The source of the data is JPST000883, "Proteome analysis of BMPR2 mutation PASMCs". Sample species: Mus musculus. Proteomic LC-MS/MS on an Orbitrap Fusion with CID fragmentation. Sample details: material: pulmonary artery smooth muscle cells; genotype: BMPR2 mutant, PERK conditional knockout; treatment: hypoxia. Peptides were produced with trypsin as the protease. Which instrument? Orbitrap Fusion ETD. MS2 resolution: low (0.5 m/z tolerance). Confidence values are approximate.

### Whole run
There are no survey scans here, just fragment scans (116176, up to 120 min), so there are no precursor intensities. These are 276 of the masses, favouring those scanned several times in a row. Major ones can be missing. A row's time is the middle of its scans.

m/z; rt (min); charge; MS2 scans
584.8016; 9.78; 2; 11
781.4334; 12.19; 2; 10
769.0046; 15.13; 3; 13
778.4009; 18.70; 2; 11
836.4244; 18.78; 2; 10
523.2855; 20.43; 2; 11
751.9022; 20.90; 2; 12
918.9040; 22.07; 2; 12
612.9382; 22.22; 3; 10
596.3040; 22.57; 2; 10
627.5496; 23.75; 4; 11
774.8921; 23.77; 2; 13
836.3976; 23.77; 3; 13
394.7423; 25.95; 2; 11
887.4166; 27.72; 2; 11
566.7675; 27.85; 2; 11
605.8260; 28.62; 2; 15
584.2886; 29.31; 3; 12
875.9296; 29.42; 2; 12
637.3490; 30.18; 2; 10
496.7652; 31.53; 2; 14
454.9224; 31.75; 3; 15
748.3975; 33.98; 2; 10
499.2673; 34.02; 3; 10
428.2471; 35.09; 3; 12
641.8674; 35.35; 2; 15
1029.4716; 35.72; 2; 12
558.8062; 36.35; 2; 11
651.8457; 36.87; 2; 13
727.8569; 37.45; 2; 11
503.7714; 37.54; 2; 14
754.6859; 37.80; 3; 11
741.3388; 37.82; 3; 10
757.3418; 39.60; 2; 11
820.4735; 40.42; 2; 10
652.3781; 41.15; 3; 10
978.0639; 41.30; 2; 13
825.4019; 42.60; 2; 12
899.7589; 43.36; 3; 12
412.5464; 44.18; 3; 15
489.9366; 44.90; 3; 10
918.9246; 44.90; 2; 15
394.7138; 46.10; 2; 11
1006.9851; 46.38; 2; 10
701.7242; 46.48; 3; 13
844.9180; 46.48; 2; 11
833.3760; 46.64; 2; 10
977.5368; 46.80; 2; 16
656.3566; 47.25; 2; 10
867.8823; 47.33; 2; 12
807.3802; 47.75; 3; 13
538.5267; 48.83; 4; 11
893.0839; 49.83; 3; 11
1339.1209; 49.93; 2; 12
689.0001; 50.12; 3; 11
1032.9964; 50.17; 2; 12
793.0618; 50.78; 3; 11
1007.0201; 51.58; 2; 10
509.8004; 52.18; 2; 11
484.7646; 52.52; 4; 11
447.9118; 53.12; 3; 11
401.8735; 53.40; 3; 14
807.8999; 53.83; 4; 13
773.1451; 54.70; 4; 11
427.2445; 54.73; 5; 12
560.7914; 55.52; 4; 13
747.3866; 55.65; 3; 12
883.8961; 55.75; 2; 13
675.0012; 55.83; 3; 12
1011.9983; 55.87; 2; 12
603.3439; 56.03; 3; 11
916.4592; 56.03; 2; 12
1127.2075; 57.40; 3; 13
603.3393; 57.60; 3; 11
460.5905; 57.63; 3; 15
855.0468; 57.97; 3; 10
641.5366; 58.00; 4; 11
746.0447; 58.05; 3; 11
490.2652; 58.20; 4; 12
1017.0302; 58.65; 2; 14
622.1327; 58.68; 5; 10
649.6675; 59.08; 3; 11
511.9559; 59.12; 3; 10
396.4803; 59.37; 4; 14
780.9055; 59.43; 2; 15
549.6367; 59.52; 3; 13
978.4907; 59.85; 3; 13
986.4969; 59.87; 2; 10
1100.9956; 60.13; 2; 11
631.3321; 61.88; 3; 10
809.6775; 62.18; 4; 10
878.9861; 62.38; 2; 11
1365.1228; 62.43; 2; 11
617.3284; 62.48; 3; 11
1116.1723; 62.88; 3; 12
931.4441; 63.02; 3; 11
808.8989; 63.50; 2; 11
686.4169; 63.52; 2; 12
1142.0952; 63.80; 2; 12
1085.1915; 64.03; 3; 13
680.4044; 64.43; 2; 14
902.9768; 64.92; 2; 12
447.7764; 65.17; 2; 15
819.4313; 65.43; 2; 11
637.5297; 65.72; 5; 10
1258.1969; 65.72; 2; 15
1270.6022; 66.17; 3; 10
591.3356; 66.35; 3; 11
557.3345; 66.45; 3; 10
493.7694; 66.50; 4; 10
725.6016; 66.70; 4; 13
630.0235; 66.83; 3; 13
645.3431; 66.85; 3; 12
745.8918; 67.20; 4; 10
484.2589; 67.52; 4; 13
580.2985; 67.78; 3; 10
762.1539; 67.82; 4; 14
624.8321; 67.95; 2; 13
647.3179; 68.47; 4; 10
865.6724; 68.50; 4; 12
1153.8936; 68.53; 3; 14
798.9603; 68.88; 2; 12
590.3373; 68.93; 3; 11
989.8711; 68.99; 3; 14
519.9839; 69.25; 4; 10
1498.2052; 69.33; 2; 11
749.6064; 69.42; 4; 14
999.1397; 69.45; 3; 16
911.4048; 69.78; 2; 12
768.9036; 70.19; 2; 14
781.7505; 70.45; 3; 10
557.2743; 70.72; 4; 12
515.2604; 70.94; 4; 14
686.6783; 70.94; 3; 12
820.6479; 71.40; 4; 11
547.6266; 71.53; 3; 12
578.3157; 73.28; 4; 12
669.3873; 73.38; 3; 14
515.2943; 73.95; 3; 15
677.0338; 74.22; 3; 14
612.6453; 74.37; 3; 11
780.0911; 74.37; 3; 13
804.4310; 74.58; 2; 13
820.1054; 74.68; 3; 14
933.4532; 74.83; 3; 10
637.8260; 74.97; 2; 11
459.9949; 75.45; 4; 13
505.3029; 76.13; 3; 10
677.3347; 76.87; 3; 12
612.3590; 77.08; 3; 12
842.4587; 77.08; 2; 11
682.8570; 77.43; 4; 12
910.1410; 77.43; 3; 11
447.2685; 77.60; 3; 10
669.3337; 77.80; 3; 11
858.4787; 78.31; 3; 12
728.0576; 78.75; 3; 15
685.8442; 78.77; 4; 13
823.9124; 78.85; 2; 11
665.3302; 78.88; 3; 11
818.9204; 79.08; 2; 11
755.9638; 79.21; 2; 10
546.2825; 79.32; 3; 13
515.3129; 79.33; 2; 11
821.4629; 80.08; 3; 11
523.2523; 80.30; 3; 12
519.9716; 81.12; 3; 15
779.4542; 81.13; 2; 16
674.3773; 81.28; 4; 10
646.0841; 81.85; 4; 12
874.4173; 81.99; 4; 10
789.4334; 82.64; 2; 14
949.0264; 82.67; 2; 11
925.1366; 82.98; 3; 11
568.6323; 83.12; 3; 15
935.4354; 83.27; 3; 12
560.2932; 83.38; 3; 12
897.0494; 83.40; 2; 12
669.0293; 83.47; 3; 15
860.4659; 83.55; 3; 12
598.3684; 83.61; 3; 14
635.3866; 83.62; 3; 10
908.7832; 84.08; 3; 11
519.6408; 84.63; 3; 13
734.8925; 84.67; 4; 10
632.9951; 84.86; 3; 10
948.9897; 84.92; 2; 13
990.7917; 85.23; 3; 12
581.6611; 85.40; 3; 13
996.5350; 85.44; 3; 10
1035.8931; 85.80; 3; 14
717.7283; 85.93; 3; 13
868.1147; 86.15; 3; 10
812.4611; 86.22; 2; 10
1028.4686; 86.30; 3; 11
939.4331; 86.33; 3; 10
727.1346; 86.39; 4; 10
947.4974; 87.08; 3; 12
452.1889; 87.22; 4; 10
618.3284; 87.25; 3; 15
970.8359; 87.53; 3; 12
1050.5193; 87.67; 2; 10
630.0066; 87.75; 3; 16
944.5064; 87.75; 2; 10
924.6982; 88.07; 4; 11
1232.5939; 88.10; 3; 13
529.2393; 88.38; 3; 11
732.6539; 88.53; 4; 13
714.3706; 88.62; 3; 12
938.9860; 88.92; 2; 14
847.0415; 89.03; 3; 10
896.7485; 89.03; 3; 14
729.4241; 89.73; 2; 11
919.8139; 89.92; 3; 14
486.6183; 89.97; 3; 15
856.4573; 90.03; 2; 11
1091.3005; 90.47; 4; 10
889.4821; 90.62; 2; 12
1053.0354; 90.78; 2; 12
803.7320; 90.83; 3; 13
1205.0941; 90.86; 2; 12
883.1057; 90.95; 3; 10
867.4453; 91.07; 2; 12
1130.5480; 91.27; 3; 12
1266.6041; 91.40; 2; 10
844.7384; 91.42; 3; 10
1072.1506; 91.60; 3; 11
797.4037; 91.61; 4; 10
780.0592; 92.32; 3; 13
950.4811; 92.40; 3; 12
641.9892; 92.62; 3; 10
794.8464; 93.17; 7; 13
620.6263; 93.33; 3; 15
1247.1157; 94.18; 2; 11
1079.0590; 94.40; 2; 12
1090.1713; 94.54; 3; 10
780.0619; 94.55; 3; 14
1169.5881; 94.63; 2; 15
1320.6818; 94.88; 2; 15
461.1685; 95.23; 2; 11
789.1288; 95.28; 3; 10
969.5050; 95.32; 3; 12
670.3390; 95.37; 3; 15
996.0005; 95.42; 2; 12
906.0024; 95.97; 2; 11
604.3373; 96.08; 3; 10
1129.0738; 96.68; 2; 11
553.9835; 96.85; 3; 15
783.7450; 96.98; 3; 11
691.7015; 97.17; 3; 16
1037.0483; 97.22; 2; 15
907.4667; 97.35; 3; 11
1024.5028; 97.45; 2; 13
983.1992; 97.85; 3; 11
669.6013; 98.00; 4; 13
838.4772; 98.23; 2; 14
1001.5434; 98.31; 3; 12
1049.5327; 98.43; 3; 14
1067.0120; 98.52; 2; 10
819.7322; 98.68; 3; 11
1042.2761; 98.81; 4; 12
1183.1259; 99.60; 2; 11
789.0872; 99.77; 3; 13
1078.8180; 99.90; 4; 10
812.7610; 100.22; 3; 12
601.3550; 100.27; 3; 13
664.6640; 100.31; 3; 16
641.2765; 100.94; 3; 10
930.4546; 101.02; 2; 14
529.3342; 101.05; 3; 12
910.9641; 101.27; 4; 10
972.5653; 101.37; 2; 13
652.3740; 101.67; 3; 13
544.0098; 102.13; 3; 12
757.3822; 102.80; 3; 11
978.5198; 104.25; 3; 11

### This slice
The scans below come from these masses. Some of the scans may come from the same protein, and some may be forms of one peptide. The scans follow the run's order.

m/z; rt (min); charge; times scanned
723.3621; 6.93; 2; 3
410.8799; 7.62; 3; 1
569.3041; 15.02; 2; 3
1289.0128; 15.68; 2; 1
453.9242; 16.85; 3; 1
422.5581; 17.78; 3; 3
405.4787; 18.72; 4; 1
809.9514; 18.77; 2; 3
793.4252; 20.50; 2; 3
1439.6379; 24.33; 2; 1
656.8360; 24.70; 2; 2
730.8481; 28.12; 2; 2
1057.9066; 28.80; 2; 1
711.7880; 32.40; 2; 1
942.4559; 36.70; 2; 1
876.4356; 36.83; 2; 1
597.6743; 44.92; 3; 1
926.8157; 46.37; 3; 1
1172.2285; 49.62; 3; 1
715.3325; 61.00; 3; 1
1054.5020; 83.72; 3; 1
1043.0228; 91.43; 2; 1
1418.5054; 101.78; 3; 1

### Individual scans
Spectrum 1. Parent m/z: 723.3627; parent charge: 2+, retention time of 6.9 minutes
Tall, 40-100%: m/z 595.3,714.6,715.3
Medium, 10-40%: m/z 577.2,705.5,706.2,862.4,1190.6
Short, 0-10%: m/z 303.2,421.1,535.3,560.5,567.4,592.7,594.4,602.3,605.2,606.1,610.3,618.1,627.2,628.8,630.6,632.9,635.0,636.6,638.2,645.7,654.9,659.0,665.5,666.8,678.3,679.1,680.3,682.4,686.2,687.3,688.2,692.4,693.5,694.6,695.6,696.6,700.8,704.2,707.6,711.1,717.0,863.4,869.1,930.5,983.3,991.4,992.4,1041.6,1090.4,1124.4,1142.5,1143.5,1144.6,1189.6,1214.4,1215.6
Ranking:
  RFGVYLDYEAGR (confidence 98%)
Protein: E3 ubiquitin-protein ligase TRIM41 (Trim41, Q5NCC3)
Assignments: y3 = 303.2, y5-H2O = 577.2, y5 = 595.3, b5-H2O = 605.2, precursor-H2O²⁺ = 714.6, precursor-NH3²⁺ = 715.3, y10 = 1142.5, b9 = 1143.5, b9 isotope = 1144.6, b10 = 1214.4

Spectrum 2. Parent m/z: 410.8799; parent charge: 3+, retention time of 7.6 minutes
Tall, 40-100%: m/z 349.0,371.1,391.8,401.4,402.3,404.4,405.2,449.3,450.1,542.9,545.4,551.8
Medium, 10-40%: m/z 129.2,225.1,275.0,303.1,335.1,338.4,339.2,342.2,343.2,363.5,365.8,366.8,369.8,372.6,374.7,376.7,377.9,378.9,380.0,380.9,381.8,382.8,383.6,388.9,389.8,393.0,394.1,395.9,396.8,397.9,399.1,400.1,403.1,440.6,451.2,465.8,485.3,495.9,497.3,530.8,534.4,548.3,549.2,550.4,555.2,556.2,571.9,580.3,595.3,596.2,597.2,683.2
Ranking:
  ADRPDKVNGMK (confidence 99%)
Protein: Receptor-type tyrosine-protein phosphatase C (Ptprc, P06800)
Assignments: y3 = 335.1, b6²⁺ = 342.2, y9³⁺ = 349.0, b7²⁺ = 391.8, y4 = 449.3, b10²⁺ = 542.9, y5 = 548.3, b5 = 555.2, b5 isotope = 556.2, y10²⁺ = 580.3, b6 = 683.2

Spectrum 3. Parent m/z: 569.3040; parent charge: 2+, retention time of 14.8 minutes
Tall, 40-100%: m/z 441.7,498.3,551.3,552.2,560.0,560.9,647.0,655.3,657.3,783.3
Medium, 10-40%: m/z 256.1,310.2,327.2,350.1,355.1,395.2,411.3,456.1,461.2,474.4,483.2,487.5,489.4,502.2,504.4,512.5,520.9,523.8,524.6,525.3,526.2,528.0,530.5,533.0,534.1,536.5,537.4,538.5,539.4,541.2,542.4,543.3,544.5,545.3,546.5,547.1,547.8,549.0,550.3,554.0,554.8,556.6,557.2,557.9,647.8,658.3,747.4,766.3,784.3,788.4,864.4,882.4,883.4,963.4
Ranking:
  AALVQEDHVR (confidence 99%)
Protein: Macrophage-expressed gene 1 protein (Mpeg1, A1L314)
Assignments: b3 = 256.1, a4 = 327.2, b4 = 355.1, y3 = 411.3, y7²⁺ = 441.7, b5 = 483.2, y8²⁺ = 498.3, y4 = 526.2, precursor-H2O²⁺ = 560.0, y5 = 655.3, y6-NH3 = 766.3, y6 = 783.3, y6 isotope = 784.3, b8 = 864.4, y7 = 882.4, y7 isotope = 883.4, b9 = 963.4

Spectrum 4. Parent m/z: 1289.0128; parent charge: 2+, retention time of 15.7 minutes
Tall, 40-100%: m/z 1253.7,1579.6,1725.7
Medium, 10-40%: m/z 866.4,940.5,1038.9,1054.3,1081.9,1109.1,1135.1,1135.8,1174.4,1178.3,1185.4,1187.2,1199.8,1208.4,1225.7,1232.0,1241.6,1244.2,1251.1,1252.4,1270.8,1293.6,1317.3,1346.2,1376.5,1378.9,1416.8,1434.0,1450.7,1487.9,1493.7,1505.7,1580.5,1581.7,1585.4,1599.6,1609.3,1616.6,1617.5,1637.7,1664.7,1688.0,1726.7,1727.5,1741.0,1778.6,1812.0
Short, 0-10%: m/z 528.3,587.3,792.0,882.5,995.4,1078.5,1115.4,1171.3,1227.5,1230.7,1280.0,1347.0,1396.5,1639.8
Ranking: no reliable match

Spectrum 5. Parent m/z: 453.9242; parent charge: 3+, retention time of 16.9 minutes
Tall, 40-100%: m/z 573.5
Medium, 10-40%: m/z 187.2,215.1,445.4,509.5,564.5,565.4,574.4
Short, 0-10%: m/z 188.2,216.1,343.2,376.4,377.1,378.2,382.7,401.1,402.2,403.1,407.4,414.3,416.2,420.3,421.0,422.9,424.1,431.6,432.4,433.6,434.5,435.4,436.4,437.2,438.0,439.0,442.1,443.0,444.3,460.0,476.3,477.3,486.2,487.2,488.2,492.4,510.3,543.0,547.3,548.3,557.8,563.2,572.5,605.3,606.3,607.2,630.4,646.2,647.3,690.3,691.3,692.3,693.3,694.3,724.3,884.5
Ranking:
  TLQVKDQAVTTR (confidence 99%)
Protein: Macrophage-expressed gene 1 protein (Mpeg1, A1L314)
Assignments: a2 = 187.2, b2 = 215.1, y3 = 377.1, y3 isotope = 378.2, b4-H2O = 424.1, b4 = 442.1, b8²⁺ = 443.0, y8²⁺ = 460.0, y4 = 476.3, y4 isotope = 477.3, b9²⁺ = 492.4, y9²⁺ = 509.5, y5 = 547.3, y10-H2O²⁺ = 564.5, y10²⁺ = 573.5

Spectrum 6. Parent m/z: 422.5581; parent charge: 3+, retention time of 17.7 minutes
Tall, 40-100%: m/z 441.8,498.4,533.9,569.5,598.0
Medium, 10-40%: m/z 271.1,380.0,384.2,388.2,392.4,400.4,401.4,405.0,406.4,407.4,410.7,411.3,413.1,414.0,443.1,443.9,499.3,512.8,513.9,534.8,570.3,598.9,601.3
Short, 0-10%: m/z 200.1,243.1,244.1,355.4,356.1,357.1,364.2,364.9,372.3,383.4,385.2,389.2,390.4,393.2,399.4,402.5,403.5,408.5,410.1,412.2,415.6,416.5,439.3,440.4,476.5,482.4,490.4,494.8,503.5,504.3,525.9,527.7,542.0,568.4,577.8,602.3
Against scan 3, this peptide measures about 128.06 Da heavier. Recurring here: scan 3's y3, y7²⁺ and y8²⁺. Moved by the same mass: scan 3's b3 to 384.2 (b5 here).
Ranking:
  AGAALVQEDHVR (confidence 99%)
Protein: Macrophage-expressed gene 1 protein (Mpeg1, A1L314)
Assignments: b3 = 200.1, b4 = 271.1, b5 = 384.2, b5 isotope = 385.2, y6²⁺ = 392.4, y3 = 411.3, y7²⁺ = 441.8, y8²⁺ = 498.4, y9²⁺ = 533.9, y10²⁺ = 569.5, y11²⁺ = 598.0

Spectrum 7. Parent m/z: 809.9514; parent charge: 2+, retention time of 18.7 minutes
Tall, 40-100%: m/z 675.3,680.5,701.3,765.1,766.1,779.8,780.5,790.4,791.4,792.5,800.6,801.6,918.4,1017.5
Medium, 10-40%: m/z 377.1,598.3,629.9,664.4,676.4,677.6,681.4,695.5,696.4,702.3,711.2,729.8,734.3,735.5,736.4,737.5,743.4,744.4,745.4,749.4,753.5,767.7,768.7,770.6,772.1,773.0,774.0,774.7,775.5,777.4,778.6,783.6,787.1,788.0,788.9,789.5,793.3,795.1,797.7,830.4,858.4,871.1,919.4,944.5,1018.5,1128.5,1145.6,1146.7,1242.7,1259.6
Ranking:
  MKTLQVKDQAVTTR (confidence 99%)
Protein: Macrophage-expressed gene 1 protein (Mpeg1, A1L314)
Assignments: y3 = 377.1, y11²⁺ = 629.9, y6 = 675.3, y6 isotope = 676.4, y12²⁺ = 680.5, b6 = 701.3, b6 isotope = 702.3, y13²⁺ = 744.4, y7 = 790.4, precursor-H2O²⁺ = 800.6, y8 = 918.4, y8 isotope = 919.4, b8 = 944.5, y9 = 1017.5, y9 isotope = 1018.5, y10-NH3 = 1128.5, y10 = 1145.6, y10 isotope = 1146.7, b11 = 1242.7

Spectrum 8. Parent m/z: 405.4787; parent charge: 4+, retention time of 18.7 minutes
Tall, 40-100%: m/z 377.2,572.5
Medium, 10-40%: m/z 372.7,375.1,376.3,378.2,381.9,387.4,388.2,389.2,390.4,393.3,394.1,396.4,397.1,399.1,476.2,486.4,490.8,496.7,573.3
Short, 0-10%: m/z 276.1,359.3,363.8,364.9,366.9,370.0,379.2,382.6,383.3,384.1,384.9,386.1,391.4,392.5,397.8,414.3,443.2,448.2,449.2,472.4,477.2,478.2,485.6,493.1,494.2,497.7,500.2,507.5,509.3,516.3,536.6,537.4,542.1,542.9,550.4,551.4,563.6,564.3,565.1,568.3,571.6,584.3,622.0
Compared with scan 5, the neutral mass is about 259.13 Da heavier. The peaks in common include that scan's y3 and y4. Shifted by that mass, divided by the ion's charge: scan 5's b8²⁺ to 572.5 (b10²⁺ here).
Ranking:
  MKTLQVKDQAVTTR (confidence 95%)
Protein: Macrophage-expressed gene 1 protein (Mpeg1, A1L314)
Assignments: y2 = 276.1, y3 = 377.2, y3 isotope = 378.2, y4 = 476.2, y4 isotope = 477.2, b10²⁺ = 572.5

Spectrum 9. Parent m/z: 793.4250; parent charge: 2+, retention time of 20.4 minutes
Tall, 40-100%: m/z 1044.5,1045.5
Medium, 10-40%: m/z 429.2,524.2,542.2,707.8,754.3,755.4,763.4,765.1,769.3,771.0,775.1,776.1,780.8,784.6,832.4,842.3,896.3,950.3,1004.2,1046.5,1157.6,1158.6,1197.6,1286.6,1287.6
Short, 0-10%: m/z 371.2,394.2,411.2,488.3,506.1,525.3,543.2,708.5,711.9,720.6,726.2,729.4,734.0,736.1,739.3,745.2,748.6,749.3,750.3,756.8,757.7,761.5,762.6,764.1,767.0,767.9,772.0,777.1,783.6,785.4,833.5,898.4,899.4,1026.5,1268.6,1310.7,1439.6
Ranking:
  GNKELPDSKEVLEK (confidence 99%)
Protein: Prostaglandin G/H synthase 2 (Ptgs2, Q05769)
Assignments: y3-H2O = 371.2, b4-H2O = 411.2, b4 = 429.2, y4 = 488.3, b5-H2O = 524.2, b5 = 542.2, b5 isotope = 543.2, y12²⁺ = 707.8, b13²⁺ = 720.6, b7 = 754.3, y13²⁺ = 765.1, precursor-H2O²⁺ = 784.6, y7 = 832.4, y7 isotope = 833.5, y9-H2O = 1026.5, y9 = 1044.5, y9 isotope = 1045.5, y10 = 1157.6, y10 isotope = 1158.6, b11 = 1197.6, y11-H2O = 1268.6, y11 = 1286.6, y11 isotope = 1287.6, b12 = 1310.7, b13 = 1439.6

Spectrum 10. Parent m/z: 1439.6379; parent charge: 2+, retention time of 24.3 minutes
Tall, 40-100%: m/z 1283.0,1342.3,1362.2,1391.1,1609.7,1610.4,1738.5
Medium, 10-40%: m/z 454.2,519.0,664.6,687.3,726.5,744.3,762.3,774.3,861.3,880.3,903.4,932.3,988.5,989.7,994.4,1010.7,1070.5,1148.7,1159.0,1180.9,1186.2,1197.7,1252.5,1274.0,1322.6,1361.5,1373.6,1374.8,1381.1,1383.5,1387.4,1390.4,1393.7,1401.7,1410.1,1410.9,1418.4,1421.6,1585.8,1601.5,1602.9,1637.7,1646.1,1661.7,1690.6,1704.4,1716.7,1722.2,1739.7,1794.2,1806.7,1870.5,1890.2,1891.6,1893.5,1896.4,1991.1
Ranking:
  GVGTPEPTNSAEEPEHAAN(+0.98)GSASPAPTQSS (confidence 80%)
  other (confidence 20%)
Protein: Receptor-type tyrosine-protein phosphatase C (Ptprc, P06800), if the peptide is right
Assignments: y5 = 519.0, y7 = 687.3, y8 = 774.3, y10 = 932.3, b11-NH3 = 994.4, y22²⁺ = 1070.5, b13-NH3 = 1252.5, y26²⁺ = 1283.0, y28²⁺ = 1361.5, y15 = 1383.5, y17 = 1609.7, y18 = 1738.5

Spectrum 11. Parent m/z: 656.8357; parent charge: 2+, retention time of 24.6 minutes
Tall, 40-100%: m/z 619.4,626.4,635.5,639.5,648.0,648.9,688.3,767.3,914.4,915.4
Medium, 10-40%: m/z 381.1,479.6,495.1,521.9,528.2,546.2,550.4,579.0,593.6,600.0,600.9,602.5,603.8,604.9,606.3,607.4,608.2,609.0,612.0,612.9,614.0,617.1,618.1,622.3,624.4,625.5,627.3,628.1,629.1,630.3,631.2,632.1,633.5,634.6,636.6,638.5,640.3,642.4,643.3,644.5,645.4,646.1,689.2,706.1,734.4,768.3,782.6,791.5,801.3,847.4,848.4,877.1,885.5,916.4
Ranking:
  VNGKFSTEFQR (confidence 99%)
Protein: Macrophage-expressed gene 1 protein (Mpeg1, A1L314)
Assignments: b4-H2O = 381.1, b5-H2O = 528.2, b5 = 546.2, y9²⁺ = 550.4, y10²⁺ = 607.4, precursor-H2O²⁺ = 648.0, b7 = 734.4, y6 = 767.3, y7 = 914.4, y7 isotope = 915.4

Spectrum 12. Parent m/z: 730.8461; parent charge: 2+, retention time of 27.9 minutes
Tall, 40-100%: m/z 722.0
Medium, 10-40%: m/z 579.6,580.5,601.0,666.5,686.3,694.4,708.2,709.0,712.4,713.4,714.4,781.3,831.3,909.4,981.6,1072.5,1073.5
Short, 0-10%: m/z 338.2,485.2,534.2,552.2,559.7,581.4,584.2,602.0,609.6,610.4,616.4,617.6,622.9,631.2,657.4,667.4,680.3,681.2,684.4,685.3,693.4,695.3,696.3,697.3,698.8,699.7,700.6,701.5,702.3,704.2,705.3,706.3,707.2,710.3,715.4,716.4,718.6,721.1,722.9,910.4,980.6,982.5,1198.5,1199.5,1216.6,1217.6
Ranking:
  EMKYQSLNEYR (confidence 99%)
Protein: Prostaglandin G/H synthase 2 (Ptgs2, Q05769)
Assignments: y2 = 338.2, b4-H2O = 534.2, b4 = 552.2, y9²⁺ = 601.0, y10²⁺ = 666.5, b5 = 680.3, y5 = 694.4, precursor-H2O²⁺ = 722.0, y6 = 781.3, y7 = 909.4, y7 isotope = 910.4, y8 = 1072.5, y8 isotope = 1073.5

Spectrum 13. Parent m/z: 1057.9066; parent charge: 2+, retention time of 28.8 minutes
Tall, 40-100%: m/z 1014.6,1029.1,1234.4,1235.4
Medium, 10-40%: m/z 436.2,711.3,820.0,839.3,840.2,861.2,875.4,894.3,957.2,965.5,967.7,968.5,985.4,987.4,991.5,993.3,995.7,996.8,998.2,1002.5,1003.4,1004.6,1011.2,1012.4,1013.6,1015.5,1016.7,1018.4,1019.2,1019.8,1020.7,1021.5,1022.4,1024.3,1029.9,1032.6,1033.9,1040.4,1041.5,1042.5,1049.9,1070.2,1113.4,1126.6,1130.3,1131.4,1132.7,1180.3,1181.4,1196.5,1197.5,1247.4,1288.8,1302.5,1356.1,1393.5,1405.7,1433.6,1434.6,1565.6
Ranking:
  GEC(+57.02)MSTGFDQYKC(+57.02)DC(+57.02)TR (confidence 90%)
Protein: Prostaglandin G/H synthase 2 (Ptgs2, Q05769)
Assignments: y3 = 436.2, y5 = 711.3, y6 = 839.3, b9 = 985.4, y7 = 1002.5, b10 = 1113.4, y8 = 1130.3

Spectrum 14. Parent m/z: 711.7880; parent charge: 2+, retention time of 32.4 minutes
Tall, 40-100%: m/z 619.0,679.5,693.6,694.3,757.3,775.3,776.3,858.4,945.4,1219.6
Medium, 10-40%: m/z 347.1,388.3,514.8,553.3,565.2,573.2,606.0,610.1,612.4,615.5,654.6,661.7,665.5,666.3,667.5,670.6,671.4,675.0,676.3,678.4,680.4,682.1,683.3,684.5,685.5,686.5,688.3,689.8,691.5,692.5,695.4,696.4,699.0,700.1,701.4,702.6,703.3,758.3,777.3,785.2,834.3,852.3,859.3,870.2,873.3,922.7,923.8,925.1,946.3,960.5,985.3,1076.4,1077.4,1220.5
Ranking:
  GEC(+57.02)MSTGFDQYK (confidence 99%)
Protein: Prostaglandin G/H synthase 2 (Ptgs2, Q05769)
Assignments: b3 = 347.1, y4 = 553.3, b5 = 565.2, y10²⁺ = 619.0, b6 = 666.3, y5-NH3 or y11²⁺ = 683.3, y5 = 700.1, precursor-H2O²⁺ = 702.6, y6 = 757.3, y6 isotope = 758.3, b8-H2O = 852.3, y7 = 858.4, y7 isotope = 859.3, b8 = 870.2, y8 = 945.4, y8 isotope = 946.3, b9 = 985.3, y9 = 1076.4, y9 isotope = 1077.4

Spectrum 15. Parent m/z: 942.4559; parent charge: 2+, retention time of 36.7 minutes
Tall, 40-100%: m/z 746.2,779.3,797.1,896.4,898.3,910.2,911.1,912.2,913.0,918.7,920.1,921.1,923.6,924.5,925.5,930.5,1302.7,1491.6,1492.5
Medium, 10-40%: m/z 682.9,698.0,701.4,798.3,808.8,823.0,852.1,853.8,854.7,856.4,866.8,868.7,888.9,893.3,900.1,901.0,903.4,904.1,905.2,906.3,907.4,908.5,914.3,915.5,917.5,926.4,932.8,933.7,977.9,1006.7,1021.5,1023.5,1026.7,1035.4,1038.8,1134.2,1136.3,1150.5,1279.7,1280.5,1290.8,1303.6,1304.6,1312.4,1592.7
Ranking:
  YKTPDEEFKEVEVDR (confidence 90%)
Protein: Collagen alpha-1(XII) chain (Col12a1, Q60847)
Assignments: y11²⁺ = 698.0, y6 = 746.2, y13²⁺ = 797.1, y7-H2O = 856.4, y8 = 1021.5, y9 = 1150.5, y10 = 1279.7, y10 isotope = 1280.5, y12 = 1491.6, y12 isotope = 1492.5, y13 = 1592.7

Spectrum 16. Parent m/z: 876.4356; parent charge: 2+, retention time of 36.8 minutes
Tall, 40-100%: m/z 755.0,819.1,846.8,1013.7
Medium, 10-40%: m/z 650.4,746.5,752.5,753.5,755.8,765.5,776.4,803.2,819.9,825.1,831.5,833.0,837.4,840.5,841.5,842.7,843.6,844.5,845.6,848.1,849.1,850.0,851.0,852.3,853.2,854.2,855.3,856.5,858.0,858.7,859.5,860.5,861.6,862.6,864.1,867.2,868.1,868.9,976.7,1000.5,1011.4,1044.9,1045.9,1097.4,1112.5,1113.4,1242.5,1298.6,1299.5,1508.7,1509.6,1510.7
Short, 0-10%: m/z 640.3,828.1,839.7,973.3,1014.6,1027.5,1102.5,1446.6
Ranking:
  DKPLGETGTTGFQIC(+57.02)K (confidence 99%)
Protein: Macrophage-expressed gene 1 protein (Mpeg1, A1L314)
Assignments: b6 = 640.3, y6 = 752.5, y14²⁺ = 755.0, y15²⁺ = 819.1, b10 = 1000.5, y9 = 1011.4, y10 = 1112.5, y10 isotope = 1113.4, y12 = 1298.6, y12 isotope = 1299.5, y14 = 1508.7, y14 isotope = 1509.6

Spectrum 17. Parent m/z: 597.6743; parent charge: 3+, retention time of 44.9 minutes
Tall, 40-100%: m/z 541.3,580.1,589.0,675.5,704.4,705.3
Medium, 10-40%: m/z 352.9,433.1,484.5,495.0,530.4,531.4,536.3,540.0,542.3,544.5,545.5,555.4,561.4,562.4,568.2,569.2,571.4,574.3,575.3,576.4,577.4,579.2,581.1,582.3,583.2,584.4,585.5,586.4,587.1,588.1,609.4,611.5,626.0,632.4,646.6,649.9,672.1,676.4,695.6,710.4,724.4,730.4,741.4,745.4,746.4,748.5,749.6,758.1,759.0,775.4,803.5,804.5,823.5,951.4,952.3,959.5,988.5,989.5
Ranking:
  LKYQVIGGEVYPPTVK (confidence 90%)
Protein: Prostaglandin G/H synthase 2 (Ptgs2, Q05769)
Assignments: b9²⁺ = 495.0, y5 = 541.3, y5 isotope = 542.3, b10²⁺ = 544.5, y11²⁺ = 580.1, b11²⁺ = 626.0, b5 = 632.4, y6 = 704.4, y6 isotope = 705.3, b6 = 745.4, y14²⁺ = 775.4, y7 = 803.5, y7 isotope = 804.5, b9 = 988.5

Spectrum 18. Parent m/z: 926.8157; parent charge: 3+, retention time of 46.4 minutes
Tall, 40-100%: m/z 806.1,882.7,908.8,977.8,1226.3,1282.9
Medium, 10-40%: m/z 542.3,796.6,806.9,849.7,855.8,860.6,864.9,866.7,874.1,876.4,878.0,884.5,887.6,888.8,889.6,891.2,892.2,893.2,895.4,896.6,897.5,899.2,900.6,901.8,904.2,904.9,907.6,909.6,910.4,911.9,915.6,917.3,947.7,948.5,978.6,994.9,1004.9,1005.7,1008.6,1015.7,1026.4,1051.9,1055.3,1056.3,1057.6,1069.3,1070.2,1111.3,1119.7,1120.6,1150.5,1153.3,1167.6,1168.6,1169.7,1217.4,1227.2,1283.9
Ranking:
  NVINVQTDLGIPETPKPSC(+57.02)GDPAARK with an M+1 precursor (confidence 99%)
Protein: Receptor-type tyrosine-protein phosphatase C (Ptprc, P06800)
Assignments: y5 = 542.3, b15²⁺ = 796.6, y15²⁺ = 806.1, y24³⁺ = 855.8, b16²⁺ = 860.6, b25³⁺ = 878.0, b8 = 884.5, y17²⁺ = 891.2, b17²⁺ = 908.8, y18²⁺ = 947.7, y21²⁺ = 1119.7, b11 or b22²⁺ = 1167.6, y23²⁺ = 1226.3, y24²⁺ = 1282.9

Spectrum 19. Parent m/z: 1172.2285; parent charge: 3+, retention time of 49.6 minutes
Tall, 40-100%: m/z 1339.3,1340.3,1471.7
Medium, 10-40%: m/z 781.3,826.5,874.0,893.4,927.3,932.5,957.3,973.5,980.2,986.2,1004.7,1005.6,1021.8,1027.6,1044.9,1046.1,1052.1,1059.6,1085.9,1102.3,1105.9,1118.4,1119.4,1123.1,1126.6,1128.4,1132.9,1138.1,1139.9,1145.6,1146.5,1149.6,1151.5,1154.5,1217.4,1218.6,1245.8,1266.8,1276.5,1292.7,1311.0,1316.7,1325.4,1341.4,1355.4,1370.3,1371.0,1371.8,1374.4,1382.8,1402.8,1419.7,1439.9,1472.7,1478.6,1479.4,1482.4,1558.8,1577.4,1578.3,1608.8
Ranking:
  KC(+57.02)FSIDNPGYEPEVVAVHPGGDTVAVGGTDGNVR with an M+1 precursor (confidence 55%)
  other (confidence 45%)
Protein: WD repeat-containing protein 1 (Wdr1, O88342), if the peptide is right
Assignments: y11-NH3 = 1027.6, y23²⁺ = 1102.3, y12 = 1145.6, y12 isotope = 1146.5, y27²⁺ = 1325.4, b26²⁺ = 1370.3, y29²⁺ = 1439.9, y16 = 1471.7, y16 isotope = 1472.7, y17 = 1608.8

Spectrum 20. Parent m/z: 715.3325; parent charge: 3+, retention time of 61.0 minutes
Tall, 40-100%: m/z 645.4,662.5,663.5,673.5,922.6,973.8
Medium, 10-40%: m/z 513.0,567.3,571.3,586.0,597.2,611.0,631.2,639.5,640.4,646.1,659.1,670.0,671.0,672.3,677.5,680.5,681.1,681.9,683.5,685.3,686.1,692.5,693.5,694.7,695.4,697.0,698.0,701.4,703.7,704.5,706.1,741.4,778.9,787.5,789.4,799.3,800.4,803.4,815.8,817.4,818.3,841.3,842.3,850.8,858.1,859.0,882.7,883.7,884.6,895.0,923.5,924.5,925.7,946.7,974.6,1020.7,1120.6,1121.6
Ranking:
  HGGPHC(+57.02)NVFVEHGAGDVAQR (confidence 90%)
Protein: C-abl oncogene 1, non-receptor tyrosine kinase (Abl1, A0A0A6YXS9)
Assignments: y6 = 645.4, b6 = 646.1, b15²⁺ = 778.9, b8-H2O = 841.3, b8-NH3 = 842.3

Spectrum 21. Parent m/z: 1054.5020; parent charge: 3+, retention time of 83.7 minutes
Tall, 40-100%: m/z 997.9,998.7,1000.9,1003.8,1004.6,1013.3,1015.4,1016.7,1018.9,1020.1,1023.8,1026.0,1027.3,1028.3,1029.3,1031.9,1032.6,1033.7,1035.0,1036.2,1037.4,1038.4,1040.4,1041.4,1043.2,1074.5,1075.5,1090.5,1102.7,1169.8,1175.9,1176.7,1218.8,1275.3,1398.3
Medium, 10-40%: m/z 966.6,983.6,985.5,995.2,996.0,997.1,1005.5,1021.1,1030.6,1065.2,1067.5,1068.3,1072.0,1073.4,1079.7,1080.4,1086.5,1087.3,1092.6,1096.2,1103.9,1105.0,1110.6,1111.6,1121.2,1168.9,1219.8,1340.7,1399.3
Ranking:
  LGPVDMLVNC(+57.02)AGTSMSGKFEELEVSSFEK (confidence 90%)
Protein: 3-ketodihydrosphingosine reductase (Kdsr, Q6GV12)
Assignments: b19²⁺ = 983.6, y9 = 1067.5, y22²⁺ = 1218.8, y23²⁺ = 1275.3, y24²⁺ = 1340.7, y25²⁺ = 1398.3

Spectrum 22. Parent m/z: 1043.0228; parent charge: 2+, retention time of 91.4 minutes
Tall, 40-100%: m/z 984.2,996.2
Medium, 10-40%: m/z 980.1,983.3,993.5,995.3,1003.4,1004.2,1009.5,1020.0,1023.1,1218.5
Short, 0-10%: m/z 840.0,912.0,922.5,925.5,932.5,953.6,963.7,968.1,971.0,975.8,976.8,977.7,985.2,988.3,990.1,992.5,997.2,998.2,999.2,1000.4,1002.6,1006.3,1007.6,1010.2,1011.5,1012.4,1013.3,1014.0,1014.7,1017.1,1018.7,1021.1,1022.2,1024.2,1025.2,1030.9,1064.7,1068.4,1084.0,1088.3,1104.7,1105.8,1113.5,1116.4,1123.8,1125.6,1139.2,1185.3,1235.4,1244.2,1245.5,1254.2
Ranking: no confident match

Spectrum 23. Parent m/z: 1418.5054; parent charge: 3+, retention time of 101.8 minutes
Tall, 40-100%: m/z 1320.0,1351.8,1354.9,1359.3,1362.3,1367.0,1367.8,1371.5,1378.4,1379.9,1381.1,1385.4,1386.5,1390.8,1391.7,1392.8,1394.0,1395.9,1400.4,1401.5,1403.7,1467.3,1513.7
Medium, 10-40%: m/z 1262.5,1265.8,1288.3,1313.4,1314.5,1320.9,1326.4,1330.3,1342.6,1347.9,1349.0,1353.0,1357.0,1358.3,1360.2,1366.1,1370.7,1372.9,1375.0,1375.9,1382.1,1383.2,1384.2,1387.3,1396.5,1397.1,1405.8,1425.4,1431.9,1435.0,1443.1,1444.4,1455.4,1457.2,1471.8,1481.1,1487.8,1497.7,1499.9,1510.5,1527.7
Ranking: no peptide assigned

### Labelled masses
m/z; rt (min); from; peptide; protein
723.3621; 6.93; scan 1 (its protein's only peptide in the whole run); RFGVYLDYEAGR; Trim41 (rests on one peptide)
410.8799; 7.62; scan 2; ADRPDKVNGMK; Ptprc
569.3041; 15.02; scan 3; AALVQEDHVR; Mpeg1
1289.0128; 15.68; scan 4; unlabelled; -
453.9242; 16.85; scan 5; TLQVKDQAVTTR; Mpeg1
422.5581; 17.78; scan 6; AGAALVQEDHVR; Mpeg1
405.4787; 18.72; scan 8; MKTLQVKDQAVTTR; Mpeg1
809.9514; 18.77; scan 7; MKTLQVKDQAVTTR; Mpeg1
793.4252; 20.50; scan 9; GNKELPDSKEVLEK; Ptgs2
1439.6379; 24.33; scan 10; GVGTPEPTNSAEEPEHAAN(+0.98)GSASPAPTQSS (uncertain); Ptprc, if the peptide is right
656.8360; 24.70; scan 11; VNGKFSTEFQR; Mpeg1
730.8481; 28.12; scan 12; EMKYQSLNEYR; Ptgs2
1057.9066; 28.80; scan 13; GEC(+57.02)MSTGFDQYKC(+57.02)DC(+57.02)TR; Ptgs2
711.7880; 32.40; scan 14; GEC(+57.02)MSTGFDQYK; Ptgs2
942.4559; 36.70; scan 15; YKTPDEEFKEVEVDR; Col12a1
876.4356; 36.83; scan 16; DKPLGETGTTGFQIC(+57.02)K; Mpeg1
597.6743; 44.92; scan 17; LKYQVIGGEVYPPTVK; Ptgs2
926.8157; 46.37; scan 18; NVINVQTDLGIPETPKPSC(+57.02)GDPAARK with an M+1 precursor; Ptprc
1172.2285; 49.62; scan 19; KC(+57.02)FSIDNPGYEPEVVAVHPGGDTVAVGGTDGNVR with an M+1 precursor (uncertain); Wdr1, if the peptide is right
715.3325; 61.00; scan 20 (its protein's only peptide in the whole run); HGGPHC(+57.02)NVFVEHGAGDVAQR; Abl1 (rests on one peptide)
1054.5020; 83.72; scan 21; LGPVDMLVNC(+57.02)AGTSMSGKFEELEVSSFEK; Kdsr
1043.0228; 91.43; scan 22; unlabelled; -
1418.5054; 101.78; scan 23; unlabelled; -

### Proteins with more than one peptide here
- Scans 2 and 18: 2 peptides of Receptor-type tyrosine-protein phosphatase C (Ptprc, P06800). These scans cover residues 366-391 and 471-481 of its 1293 residues. Scan 10 may belong here too.
- Scans 3, 5, 6, 7, 8, 11 and 16: 6 peptides of Macrophage-expressed gene 1 protein (Mpeg1, A1L314). These scans cover residues 20-35, 125-149 and 211-222 of its 713 residues.
- Scans 9, 12, 13, 14 and 17: 5 peptides of Prostaglandin G/H synthase 2 (Ptgs2, Q05769). These scans cover residues 30-46, 153-166, 238-253 and 443-453 of its 604 residues.